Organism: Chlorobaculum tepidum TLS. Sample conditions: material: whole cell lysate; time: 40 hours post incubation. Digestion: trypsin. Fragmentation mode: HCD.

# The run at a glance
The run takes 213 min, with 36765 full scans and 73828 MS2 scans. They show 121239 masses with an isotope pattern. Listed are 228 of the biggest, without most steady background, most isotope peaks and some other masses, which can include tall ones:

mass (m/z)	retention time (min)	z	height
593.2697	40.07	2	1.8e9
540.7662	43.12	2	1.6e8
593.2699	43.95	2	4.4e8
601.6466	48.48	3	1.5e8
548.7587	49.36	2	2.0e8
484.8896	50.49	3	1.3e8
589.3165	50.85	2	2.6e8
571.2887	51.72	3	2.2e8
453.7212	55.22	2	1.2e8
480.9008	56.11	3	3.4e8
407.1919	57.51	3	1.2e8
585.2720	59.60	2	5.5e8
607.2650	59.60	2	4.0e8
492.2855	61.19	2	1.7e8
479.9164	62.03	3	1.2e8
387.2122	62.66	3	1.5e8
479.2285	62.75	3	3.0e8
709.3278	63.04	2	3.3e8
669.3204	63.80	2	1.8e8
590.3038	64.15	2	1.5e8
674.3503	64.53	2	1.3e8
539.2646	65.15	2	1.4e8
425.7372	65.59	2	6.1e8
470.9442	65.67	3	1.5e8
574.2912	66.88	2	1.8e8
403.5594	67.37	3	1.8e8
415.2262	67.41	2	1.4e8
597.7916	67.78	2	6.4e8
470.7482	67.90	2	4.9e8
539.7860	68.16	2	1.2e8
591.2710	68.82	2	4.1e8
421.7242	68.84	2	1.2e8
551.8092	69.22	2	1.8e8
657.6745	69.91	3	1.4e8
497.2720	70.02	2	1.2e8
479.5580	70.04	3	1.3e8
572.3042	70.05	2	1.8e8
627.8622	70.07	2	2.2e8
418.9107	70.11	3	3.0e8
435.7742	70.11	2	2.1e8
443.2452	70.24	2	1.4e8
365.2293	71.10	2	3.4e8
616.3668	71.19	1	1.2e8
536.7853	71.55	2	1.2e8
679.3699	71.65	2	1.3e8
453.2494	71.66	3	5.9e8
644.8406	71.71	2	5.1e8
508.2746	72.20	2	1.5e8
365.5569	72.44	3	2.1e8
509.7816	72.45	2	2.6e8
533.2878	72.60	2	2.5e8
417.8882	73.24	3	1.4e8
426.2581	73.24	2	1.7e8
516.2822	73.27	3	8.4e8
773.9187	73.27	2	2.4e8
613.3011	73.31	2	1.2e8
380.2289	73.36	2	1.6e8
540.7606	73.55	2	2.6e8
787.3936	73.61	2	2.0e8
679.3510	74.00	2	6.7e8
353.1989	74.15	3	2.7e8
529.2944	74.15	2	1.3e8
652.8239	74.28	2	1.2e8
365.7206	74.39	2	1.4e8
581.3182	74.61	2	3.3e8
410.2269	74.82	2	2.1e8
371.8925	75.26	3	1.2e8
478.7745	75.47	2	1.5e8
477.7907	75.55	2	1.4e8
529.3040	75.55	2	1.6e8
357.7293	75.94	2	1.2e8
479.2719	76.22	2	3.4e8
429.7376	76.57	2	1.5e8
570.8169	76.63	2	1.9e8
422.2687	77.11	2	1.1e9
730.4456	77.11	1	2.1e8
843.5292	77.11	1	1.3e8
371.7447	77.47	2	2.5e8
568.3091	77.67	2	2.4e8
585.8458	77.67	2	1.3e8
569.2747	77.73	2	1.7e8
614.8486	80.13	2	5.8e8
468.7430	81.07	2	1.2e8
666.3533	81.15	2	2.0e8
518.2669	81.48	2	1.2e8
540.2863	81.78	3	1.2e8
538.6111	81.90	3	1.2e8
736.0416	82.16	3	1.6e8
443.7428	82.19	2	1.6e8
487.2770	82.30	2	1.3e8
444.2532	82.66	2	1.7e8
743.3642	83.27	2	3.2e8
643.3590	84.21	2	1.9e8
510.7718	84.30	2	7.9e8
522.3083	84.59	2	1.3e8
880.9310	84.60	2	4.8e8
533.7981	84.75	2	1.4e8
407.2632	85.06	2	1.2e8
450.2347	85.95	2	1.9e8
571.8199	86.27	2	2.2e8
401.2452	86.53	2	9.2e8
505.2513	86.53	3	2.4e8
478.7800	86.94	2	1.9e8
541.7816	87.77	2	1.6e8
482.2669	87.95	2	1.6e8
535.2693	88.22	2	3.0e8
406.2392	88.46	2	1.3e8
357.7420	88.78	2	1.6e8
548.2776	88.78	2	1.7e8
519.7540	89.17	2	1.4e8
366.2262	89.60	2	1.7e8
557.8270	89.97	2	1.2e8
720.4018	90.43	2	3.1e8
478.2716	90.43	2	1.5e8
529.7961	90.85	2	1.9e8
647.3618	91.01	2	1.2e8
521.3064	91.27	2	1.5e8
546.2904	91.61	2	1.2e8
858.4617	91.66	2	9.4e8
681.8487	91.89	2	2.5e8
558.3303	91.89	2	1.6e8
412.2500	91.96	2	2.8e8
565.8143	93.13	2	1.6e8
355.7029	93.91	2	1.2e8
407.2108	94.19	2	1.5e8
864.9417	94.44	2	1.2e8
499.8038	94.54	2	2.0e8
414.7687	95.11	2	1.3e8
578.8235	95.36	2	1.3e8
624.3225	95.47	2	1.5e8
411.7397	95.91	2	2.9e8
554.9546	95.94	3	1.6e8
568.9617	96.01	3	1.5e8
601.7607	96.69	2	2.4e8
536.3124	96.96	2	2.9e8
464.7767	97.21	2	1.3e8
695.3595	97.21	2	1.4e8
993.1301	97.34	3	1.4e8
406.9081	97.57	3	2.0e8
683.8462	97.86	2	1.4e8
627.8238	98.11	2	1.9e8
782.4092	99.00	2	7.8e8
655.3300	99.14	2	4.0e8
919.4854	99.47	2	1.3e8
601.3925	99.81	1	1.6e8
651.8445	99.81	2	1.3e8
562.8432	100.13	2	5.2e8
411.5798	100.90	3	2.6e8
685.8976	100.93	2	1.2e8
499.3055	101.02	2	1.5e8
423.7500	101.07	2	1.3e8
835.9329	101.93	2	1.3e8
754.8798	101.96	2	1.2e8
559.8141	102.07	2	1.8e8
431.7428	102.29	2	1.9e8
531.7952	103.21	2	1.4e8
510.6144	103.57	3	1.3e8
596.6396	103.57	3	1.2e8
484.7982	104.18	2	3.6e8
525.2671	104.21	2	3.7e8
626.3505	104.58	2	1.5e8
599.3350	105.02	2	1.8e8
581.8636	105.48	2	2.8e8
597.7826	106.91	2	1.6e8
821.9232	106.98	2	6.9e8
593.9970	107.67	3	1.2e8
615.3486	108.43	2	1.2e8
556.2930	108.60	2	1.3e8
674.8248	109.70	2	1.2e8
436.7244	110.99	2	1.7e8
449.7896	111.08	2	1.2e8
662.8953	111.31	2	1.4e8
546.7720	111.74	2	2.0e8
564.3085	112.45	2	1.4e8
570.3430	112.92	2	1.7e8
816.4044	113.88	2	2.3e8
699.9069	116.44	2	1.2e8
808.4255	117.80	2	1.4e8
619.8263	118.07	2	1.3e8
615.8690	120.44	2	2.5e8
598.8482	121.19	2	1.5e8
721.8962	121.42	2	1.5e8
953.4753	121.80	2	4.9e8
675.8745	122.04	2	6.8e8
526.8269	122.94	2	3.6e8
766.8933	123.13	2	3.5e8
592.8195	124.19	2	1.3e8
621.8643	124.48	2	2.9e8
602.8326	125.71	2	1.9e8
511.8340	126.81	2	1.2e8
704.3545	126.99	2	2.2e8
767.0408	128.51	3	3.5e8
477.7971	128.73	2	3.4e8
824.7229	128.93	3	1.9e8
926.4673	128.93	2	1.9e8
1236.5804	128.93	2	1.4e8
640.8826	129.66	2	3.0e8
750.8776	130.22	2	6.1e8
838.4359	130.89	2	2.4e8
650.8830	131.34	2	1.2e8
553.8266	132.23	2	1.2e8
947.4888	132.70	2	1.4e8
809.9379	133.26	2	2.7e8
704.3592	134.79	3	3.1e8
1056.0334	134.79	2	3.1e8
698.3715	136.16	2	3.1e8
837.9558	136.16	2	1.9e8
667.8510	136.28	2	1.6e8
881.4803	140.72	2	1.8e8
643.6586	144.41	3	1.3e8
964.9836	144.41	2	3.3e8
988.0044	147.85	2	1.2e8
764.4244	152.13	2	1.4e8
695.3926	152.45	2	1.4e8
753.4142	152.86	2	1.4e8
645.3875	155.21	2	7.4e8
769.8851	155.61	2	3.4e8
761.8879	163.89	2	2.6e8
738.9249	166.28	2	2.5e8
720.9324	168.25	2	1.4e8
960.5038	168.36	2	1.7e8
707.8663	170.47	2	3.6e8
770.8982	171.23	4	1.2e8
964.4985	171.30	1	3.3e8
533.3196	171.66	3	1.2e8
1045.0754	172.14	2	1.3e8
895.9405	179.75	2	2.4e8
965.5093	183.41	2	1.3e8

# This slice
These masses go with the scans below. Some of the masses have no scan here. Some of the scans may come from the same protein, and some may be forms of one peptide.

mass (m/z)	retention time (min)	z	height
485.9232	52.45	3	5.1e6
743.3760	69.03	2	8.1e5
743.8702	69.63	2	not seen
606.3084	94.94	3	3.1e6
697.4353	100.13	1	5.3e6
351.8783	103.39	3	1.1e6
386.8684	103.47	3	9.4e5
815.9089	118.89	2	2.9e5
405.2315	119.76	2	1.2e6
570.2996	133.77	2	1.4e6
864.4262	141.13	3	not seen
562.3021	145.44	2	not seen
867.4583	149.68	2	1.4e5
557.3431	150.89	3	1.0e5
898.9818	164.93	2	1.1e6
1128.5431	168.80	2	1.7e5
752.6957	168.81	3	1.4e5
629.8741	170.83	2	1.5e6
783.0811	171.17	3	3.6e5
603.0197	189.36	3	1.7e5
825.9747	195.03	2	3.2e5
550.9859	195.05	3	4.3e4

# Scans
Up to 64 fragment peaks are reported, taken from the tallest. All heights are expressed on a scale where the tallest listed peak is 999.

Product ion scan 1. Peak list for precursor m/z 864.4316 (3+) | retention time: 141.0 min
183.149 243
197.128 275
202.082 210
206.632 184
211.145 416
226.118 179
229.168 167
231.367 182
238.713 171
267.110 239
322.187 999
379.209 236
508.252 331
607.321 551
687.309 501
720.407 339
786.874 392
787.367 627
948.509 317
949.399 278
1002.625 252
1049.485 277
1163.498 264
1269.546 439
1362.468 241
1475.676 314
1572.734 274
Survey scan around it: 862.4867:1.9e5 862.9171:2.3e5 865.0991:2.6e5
Best candidate: LAGHEVLIDAPPSKDVFDYSDFR
Conf.: near certain, 99%
From: HD/PDEase domain-containing protein (CT1906, Q8KB83)
Ion assignments: 322.187 y2, 687.309 y5, 949.399 y7, 1163.498 y9, 1475.676 y12, 1572.734 y13, 786.874 y13(2+), 379.209 b4, 508.252 b5, 607.321 b6, 720.407 b7, 948.509 b9, 267.110 HE internal

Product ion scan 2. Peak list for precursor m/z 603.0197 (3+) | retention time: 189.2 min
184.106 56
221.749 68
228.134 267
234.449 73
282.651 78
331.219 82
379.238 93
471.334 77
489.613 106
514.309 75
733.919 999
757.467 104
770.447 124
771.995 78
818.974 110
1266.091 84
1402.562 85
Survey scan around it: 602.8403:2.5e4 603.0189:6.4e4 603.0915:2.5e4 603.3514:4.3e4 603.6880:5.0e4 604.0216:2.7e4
Best candidate: GLGLPAAELLDAILERR
Conf.: very likely, 90%
From: HD/PDEase domain-containing protein (CT1906, Q8KB83)
Ion assignments: 331.219 y2, 757.467 y6, 379.238 y6(2+), 733.919 y13(2+), 818.974 y15(2+), 228.134 b3

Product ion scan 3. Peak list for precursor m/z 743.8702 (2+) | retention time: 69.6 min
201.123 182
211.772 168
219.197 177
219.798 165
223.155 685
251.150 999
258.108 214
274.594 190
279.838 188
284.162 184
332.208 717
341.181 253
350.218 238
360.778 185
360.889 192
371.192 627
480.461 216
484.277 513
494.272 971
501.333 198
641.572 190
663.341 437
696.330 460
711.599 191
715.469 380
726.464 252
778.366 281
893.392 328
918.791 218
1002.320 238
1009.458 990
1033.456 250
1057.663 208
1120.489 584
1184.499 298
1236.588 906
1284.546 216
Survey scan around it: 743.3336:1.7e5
Best candidate: HLVQPTDSN[Deamidated]GYVR
Conf.: likely, 80%
From: HD/PDEase domain-containing protein (CT1906, Q8KB83), if the peptide is right
Ion assignments: 494.272 y4, 696.330 y6, 1009.458 y9, 1236.588 y11, 251.150 b2, 350.218 b3, 1120.489 y10-NH3, 332.208 b3-H2O, 1033.456 b10-NH3, 223.155 a2

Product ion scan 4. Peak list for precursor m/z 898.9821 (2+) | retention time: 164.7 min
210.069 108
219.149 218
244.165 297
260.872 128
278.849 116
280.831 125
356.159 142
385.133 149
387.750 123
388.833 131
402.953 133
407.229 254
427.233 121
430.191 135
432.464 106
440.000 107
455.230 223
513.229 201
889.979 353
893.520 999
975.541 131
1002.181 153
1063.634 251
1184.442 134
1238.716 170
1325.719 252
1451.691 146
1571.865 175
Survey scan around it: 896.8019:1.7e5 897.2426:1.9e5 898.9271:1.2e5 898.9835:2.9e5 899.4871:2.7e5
Best candidate: QPFVFDGIPSPPLVAGR
Conf.: likely, 80%
From: RecBCD enzyme subunit RecB (recB, Q8KDI1), if the peptide is right
Ion assignments: 893.520 y9, 1063.634 y11, 1325.719 y13, 1571.865 y15, 356.159 b3-NH3, 455.230 b4-NH3, 889.979 precursor-H2O(2+)

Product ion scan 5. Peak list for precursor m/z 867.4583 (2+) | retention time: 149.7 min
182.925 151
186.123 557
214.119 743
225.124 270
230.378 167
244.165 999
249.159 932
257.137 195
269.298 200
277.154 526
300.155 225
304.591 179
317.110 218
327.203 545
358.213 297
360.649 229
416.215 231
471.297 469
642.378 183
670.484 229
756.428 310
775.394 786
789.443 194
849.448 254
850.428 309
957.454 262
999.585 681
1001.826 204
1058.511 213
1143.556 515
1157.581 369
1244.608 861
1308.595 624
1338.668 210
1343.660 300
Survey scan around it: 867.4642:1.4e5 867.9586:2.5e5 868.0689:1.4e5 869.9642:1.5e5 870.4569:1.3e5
Best candidate: IYANSDAPLFLIGDPK
Conf.: very likely, 90%
From: RecBCD enzyme subunit RecB (recB, Q8KDI1)
Ion assignments: 244.165 y2, 416.215 y4, 642.378 y6, 789.443 y7, 999.585 y9, 277.154 b2, 249.159 a2, 317.110 NSD internal, 358.213 PLF internal, 471.297 PLFL internal

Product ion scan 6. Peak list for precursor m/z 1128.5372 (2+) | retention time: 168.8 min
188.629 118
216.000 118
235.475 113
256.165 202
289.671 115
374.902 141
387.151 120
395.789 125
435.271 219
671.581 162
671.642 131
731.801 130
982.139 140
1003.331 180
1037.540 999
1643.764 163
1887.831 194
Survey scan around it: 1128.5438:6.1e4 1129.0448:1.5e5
Best candidate: AALIDEFQDTDPVQYDIFR
Conf.: very likely, 90%
From: RecBCD enzyme subunit RecB (recB, Q8KDI1)
Ion assignments: 435.271 y3, 1037.540 y8, 1643.764 y13, 1887.831 y15, 256.165 b3

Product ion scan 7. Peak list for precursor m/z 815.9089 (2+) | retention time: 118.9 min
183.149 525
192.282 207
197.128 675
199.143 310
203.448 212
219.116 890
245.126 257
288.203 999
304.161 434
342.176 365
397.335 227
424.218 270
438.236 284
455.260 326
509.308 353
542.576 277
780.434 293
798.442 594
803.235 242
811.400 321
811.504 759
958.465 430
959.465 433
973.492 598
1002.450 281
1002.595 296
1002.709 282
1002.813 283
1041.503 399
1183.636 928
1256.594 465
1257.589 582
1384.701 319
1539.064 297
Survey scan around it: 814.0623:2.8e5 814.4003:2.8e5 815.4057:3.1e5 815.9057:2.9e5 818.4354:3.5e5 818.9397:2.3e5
Best candidate: M[Oxidation]VSNPLALELQDER
Conf.: very likely, 90%
From: HD/PDEase domain-containing protein (CT1906, Q8KB83)
Ion assignments: 304.161 y2, 973.492 y8, 1183.636 y10, 1384.701 y12, 219.116 a2

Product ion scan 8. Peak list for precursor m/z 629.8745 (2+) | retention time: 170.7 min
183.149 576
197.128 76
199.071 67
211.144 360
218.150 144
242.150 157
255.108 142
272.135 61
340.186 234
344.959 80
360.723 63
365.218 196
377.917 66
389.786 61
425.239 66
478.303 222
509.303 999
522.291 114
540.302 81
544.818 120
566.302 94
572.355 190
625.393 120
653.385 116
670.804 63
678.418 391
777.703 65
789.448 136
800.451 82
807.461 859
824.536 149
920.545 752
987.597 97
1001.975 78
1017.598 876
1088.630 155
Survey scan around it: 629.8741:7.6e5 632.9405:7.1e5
Best candidate: GIAPLESLLFAK
Conf.: near certain, 99%
From: HD/PDEase domain-containing protein (CT1906, Q8KB83)
Ion assignments: 218.150 y2, 365.218 y3, 478.303 y4, 678.418 y6, 807.461 y7, 920.545 y8, 1017.598 y9, 509.303 y9(2+), 1088.630 y10, 544.818 y10(2+), 242.150 b3, 789.448 y7-H2O, 183.149 PL-CO internal, 211.144 PL internal, 340.186 PLE internal, 540.302 PLESL internal, 653.385 PLESLL internal

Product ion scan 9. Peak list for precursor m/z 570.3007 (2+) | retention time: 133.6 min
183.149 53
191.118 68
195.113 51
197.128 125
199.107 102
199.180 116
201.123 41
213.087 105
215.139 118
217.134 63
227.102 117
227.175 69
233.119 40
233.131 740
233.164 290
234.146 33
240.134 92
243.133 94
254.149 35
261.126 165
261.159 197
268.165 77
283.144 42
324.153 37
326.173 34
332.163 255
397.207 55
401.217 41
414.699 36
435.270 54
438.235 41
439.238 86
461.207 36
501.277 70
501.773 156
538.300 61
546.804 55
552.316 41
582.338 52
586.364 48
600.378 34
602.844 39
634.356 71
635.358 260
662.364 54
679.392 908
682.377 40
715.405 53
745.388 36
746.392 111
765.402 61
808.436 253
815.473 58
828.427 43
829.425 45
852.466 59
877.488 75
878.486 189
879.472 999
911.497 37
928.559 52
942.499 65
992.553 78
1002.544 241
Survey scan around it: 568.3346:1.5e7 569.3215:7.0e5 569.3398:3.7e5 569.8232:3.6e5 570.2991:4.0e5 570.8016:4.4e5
Best candidate: M[Oxidation]IAEPFLFR
Conf.: near certain, 99%
From: HD/PDEase domain-containing protein (CT1906, Q8KB83)
Ion assignments: 435.270 y3, 582.338 y4, 679.392 y5, 808.436 y6, 879.472 y7, 992.553 y8, 261.126 b2, 332.163 b3, 461.207 b4, 662.364 y5-NH3, 197.128 b2-CH4SO, 268.165 b3-CH4SO, 397.207 b4-CH4SO, 233.131 a2, 538.300 precursor-CH4SO(2+), 199.107 EP-CO internal, 227.102 EP internal, 233.164 FL-CO internal, 261.159 FL internal

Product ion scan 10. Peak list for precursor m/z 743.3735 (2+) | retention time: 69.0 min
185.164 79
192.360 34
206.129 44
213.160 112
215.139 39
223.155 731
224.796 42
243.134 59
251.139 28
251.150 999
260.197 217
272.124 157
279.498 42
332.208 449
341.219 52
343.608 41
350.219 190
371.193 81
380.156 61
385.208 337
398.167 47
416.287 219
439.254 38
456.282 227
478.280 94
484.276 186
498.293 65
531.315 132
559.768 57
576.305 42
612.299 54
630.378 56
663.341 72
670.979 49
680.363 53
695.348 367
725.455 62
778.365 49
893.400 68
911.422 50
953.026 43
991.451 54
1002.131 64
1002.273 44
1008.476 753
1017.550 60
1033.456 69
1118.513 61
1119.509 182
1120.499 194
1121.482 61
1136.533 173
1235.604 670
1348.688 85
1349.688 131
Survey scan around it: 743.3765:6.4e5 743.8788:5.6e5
Best candidate: HLVQPTDSNGYVR
Conf.: near certain, 99%
From: HD/PDEase domain-containing protein (CT1906, Q8KB83)
Ion assignments: 695.348 y6, 911.422 y8, 1008.476 y9, 1136.533 y10, 1235.604 y11, 1348.688 y12, 251.150 b2, 350.219 b3, 478.280 b4, 991.451 y9-NH3, 1119.509 y10-NH3, 559.768 y10-H2O(2+), 332.208 b3-H2O, 223.155 a2, 185.164 LV-CO internal, 213.160 LV internal, 341.219 LVQ internal, 1349.688 y12 iso1

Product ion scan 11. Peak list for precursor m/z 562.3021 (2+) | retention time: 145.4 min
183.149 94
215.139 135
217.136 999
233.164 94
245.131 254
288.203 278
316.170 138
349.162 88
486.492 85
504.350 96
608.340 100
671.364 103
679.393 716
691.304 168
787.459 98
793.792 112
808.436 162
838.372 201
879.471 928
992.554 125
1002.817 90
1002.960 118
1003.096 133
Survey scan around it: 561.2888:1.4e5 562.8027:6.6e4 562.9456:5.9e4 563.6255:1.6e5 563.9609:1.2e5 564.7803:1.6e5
Compared with scan 9, the neutral mass is about 16.00 Da lighter. Shared peaks include that scan's y5, y6, y7 and y8. Shifted by that mass: that scan's b2 to 245.131, b3 to 316.170.
Best candidate: MIAEPFLFR
Conf.: near certain, 99%
From: HD/PDEase domain-containing protein (CT1906, Q8KB83)
Ion assignments: 679.393 y5, 808.436 y6, 879.471 y7, 992.554 y8, 245.131 b2, 316.170 b3, 217.136 a2

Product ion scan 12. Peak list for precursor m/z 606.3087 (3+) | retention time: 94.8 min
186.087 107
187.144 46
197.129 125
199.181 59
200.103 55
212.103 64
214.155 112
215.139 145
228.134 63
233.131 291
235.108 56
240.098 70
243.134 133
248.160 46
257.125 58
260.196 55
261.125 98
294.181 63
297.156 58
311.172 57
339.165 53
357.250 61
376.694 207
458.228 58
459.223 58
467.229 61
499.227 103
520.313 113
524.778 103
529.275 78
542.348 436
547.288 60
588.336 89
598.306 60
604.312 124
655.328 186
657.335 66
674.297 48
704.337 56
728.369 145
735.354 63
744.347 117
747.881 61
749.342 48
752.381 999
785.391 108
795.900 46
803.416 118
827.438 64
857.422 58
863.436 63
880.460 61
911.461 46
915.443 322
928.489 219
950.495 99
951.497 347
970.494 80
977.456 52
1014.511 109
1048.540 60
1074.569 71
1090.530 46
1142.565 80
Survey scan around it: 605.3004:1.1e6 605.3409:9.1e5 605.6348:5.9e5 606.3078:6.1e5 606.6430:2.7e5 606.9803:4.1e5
Best candidate: QLSFAQQVYPGANHTR
Conf.: very likely, 90%
From: HD/PDEase domain-containing protein (CT1906, Q8KB83)
Ion assignments: 598.306 y5, 655.328 y6, 752.381 y7, 376.694 y7(2+), 915.443 y8, 458.228 y8(2+), 1014.511 y9, 1142.565 y10, 547.288 b5, 735.354 y7-NH3, 311.172 b3-H2O, 459.223 b4-NH3, 529.275 b5-H2O, 657.335 b6-H2O, 785.391 b7-H2O, 214.155 a2

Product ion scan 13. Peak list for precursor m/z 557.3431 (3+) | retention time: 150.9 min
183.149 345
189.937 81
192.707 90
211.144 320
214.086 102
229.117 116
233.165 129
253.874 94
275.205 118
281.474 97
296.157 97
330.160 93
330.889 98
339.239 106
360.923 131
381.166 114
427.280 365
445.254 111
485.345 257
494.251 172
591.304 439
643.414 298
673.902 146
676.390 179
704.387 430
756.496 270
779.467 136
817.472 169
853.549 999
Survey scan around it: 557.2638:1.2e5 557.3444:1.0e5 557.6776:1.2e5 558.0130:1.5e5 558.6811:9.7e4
Best candidate: IPIWGHIPLSAPLKK
Conf.: near certain, 99%
From: HD/PDEase domain-containing protein (CT1906, Q8KB83)
Ion assignments: 275.205 y2, 485.345 y4, 643.414 y6, 756.496 y7, 853.549 y8, 427.280 y8(2+), 673.902 y12(2+), 211.144 b2, 704.387 b6, 817.472 b7, 183.149 a2, 676.390 a6, 339.239 PLK internal, 381.166 WGH internal, 494.251 IWGH internal, 591.304 PIWGH internal

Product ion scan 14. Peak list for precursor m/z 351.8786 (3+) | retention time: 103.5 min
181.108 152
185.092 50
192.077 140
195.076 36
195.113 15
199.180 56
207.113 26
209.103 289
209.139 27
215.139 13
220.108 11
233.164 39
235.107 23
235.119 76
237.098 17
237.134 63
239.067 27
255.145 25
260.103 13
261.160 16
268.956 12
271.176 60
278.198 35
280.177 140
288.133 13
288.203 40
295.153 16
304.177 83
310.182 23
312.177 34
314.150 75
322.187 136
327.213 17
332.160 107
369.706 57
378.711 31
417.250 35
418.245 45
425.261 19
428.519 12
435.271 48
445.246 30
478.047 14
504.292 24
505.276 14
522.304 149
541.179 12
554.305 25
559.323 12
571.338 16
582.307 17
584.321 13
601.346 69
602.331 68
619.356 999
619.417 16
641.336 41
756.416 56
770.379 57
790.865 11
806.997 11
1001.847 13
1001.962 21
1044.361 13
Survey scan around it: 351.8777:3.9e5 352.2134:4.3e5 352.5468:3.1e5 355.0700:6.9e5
Best candidate: ILAHPSFLR
Conf.: near certain, 99%
From: HD/PDEase domain-containing protein (CT1906, Q8KB83)
Ion assignments: 288.203 y2, 522.304 y4, 756.416 y6, 378.711 y6(2+), 435.271 b4, 619.356 b6, 310.182 b6(2+), 271.176 y2-NH3, 418.245 y3-NH3, 504.292 y4-H2O, 505.276 y4-NH3, 602.331 y5-NH3, 369.706 y6-H2O(2+), 601.346 b6-H2O, 199.180 a2, 181.108 AH-CO internal, 185.092 PS internal, 207.113 SF-CO internal, 209.103 AH internal, 233.164 FL-CO internal, 235.107 SF internal, 235.119 HP internal, 261.160 FL internal, 314.150 PSF-H2O internal, 322.187 LAH internal, 332.160 PSF internal, 445.246 PSFL internal

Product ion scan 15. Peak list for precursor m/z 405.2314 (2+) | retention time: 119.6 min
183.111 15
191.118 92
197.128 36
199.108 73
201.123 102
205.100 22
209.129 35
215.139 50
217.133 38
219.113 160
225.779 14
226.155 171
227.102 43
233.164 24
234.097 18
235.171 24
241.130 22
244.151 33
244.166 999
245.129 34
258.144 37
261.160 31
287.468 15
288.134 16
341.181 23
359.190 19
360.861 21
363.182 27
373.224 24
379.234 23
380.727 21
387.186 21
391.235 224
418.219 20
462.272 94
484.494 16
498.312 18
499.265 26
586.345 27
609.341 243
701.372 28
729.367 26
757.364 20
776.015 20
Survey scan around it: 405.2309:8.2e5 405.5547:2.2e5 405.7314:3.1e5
Best candidate: SIFAFPK
Conf.: near certain, 99%
From: RecBCD enzyme subunit RecB (recB, Q8KDI1)
Ion assignments: 244.166 y2, 391.235 y3, 462.272 y4, 609.341 y5, 201.123 b2, 226.155 y2-H2O, 373.224 y3-H2O, 183.111 b2-H2O, 191.118 FA-CO internal, 217.133 FP-CO internal, 219.113 FA internal, 233.164 IF-CO internal, 245.129 FP internal, 261.160 IF internal

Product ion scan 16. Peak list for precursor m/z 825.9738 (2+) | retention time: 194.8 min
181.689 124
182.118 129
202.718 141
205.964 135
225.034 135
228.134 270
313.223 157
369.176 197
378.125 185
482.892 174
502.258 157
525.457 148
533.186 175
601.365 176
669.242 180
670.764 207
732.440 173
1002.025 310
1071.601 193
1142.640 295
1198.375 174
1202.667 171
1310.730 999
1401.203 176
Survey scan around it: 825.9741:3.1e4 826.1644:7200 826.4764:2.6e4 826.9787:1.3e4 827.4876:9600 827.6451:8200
Best candidate: GLGLPAAELLDAILER
Conf.: very likely, 90%
From: HD/PDEase domain-containing protein (CT1906, Q8KB83)
Ion assignments: 601.365 y5, 1071.601 y9, 1142.640 y10, 1310.730 y12, 228.134 b3, 369.176 PAAE internal

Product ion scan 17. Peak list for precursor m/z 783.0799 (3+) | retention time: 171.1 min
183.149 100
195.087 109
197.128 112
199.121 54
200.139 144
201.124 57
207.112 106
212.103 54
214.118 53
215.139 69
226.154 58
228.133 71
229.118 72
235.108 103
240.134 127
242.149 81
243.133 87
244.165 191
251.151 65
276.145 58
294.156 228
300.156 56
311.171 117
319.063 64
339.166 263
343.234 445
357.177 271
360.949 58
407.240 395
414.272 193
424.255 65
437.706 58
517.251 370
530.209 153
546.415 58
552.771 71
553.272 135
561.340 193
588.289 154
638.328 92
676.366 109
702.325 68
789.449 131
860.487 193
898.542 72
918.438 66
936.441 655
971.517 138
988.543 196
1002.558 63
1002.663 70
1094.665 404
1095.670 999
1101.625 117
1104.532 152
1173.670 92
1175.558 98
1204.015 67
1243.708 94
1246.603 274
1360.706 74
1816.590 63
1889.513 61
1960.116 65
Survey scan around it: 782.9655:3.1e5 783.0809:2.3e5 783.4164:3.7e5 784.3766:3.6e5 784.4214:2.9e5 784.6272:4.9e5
Best candidate: HGVIPTDTDPAAALQALDFAPVK
Conf.: near certain, 98%
From: RecBCD enzyme subunit RecB (recB, Q8KDI1)
Ion assignments: 343.234 y3, 414.272 y4, 561.340 y5, 676.366 y6, 789.449 y7, 860.487 y8, 988.543 y9, 1101.625 y10, 1243.708 y12, 195.087 b2, 294.156 b3, 407.240 b4, 936.441 b9, 517.251 b10(2+), 1104.532 b11, 552.771 b11(2+), 1175.558 b12, 588.289 b12(2+), 1246.603 b13, 971.517 y9-NH3, 276.145 b3-H2O, 918.438 b9-H2O, 197.128 PV internal, 201.124 LD-CO internal, 214.118 AAA internal, 229.118 LD internal, 240.134 PAA internal, 242.149 LQ internal, 300.156 ALD internal, 311.171 PAAA internal, 424.255 PAAAL internal, 530.209 PTDTD internal

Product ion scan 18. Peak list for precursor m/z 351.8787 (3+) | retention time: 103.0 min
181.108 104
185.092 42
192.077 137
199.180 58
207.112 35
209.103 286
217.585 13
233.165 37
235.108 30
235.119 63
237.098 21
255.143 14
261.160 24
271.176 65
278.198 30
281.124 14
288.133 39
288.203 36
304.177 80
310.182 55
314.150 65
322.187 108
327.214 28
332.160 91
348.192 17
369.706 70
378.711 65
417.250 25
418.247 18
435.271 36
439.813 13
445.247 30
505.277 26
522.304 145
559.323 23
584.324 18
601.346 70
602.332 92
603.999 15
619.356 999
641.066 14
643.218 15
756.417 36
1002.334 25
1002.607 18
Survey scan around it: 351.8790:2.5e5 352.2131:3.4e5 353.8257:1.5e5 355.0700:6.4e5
Same precursor as scan 14. Shared peaks include that scan's b4, b6, b6(2+), y2, y4, y6 and y6(2+).
Best candidate: ILAHPSFLR
Conf.: near certain, 99%
From: HD/PDEase domain-containing protein (CT1906, Q8KB83)
Ion assignments: 288.203 y2, 522.304 y4, 756.417 y6, 378.711 y6(2+), 435.271 b4, 619.356 b6, 310.182 b6(2+), 271.176 y2-NH3, 418.247 y3-NH3, 505.277 y4-NH3, 602.332 y5-NH3, 369.706 y6-H2O(2+), 601.346 b6-H2O, 199.180 a2, 181.108 AH-CO internal, 185.092 PS internal, 207.112 SF-CO internal, 209.103 AH internal, 233.165 FL-CO internal, 235.108 SF internal, 235.119 HP internal, 261.160 FL internal, 314.150 PSF-H2O internal, 322.187 LAH internal, 332.160 PSF internal, 348.192 SFL internal, 445.247 PSFL internal

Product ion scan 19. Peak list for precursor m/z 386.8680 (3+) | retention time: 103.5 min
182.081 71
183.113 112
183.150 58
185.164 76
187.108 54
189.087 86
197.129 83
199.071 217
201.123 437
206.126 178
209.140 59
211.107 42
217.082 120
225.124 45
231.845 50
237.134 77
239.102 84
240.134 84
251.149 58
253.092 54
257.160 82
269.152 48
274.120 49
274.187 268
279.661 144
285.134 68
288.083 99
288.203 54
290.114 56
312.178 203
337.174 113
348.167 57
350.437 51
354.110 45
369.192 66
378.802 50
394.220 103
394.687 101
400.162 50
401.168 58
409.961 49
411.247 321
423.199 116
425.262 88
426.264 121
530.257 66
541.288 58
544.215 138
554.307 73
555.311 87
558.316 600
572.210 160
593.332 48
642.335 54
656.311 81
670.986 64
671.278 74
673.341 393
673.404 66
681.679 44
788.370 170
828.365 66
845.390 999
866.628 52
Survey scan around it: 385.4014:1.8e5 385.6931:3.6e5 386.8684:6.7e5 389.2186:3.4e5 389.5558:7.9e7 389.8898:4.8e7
Best candidate: LSLGDDFHVR
Conf.: near certain, 99%
From: RecBCD enzyme subunit RecB (recB, Q8KDI1)
Ion assignments: 274.187 y2, 411.247 y3, 206.126 y3(2+), 558.316 y4, 279.661 y4(2+), 673.341 y5, 337.174 y5(2+), 788.370 y6, 394.687 y6(2+), 845.390 y7, 423.199 y7(2+), 201.123 b2, 257.160 y2-NH3, 394.220 y3-NH3, 541.288 y4-NH3, 656.311 y5-NH3, 828.365 y7-NH3, 183.113 b2-H2O, 209.140 HV-CO internal, 237.134 HV internal, 285.134 FH internal, 288.083 GDD internal, 400.162 DFH internal, 401.168 LGDD internal

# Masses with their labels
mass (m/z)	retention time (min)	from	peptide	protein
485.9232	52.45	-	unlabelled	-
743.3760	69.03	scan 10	HLVQPTDSNGYVR	HD/PDEase domain-containing protein (Q8KB83)
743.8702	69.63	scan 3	HLVQPTDSN[Deamidated]GYVR (uncertain)	HD/PDEase domain-containing protein (Q8KB83), if the peptide is right
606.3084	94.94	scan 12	QLSFAQQVYPGANHTR	HD/PDEase domain-containing protein (Q8KB83)
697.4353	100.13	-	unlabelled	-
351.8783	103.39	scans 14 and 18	ILAHPSFLR	HD/PDEase domain-containing protein (Q8KB83)
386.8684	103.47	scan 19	LSLGDDFHVR	recB
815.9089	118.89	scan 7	M[Oxidation]VSNPLALELQDER	HD/PDEase domain-containing protein (Q8KB83)
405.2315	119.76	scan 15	SIFAFPK	recB
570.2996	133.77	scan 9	M[Oxidation]IAEPFLFR	HD/PDEase domain-containing protein (Q8KB83)
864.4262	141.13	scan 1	LAGHEVLIDAPPSKDVFDYSDFR	HD/PDEase domain-containing protein (Q8KB83)
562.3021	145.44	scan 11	MIAEPFLFR	HD/PDEase domain-containing protein (Q8KB83)
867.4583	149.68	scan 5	IYANSDAPLFLIGDPK	recB
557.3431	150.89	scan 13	IPIWGHIPLSAPLKK	HD/PDEase domain-containing protein (Q8KB83)
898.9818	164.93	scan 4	QPFVFDGIPSPPLVAGR (uncertain)	recB, if the peptide is right
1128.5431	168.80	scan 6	AALIDEFQDTDPVQYDIFR	recB
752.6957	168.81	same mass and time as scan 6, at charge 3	AALIDEFQDTDPVQYDIFR	recB
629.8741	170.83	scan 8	GIAPLESLLFAK	HD/PDEase domain-containing protein (Q8KB83)
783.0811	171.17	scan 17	HGVIPTDTDPAAALQALDFAPVK	recB
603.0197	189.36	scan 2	GLGLPAAELLDAILERR	HD/PDEase domain-containing protein (Q8KB83)
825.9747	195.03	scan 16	GLGLPAAELLDAILER	HD/PDEase domain-containing protein (Q8KB83)
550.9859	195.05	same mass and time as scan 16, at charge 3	GLGLPAAELLDAILER	HD/PDEase domain-containing protein (Q8KB83)

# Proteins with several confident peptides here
- Scans 1, 2, 7, 8, 9, 10, 11, 12, 13, 14, 16 and 18: 10 peptides of HD/PDEase domain-containing protein (CT1906, Q8KB83). These scans cover residues 1-9, 17-40, 46-61, 79-92, 236-247, 307-323, 374-396 and 409-421 of its 470 residues. Scan 3 may belong here too.
- Scans 5, 6, 15, 17 and 19: 5 peptides of RecBCD enzyme subunit RecB (recB, Q8KDI1). These scans cover residues 375-393, 395-410, 872-881, 947-953 and 1053-1075 of its 1199 residues. Scan 4 may belong here too.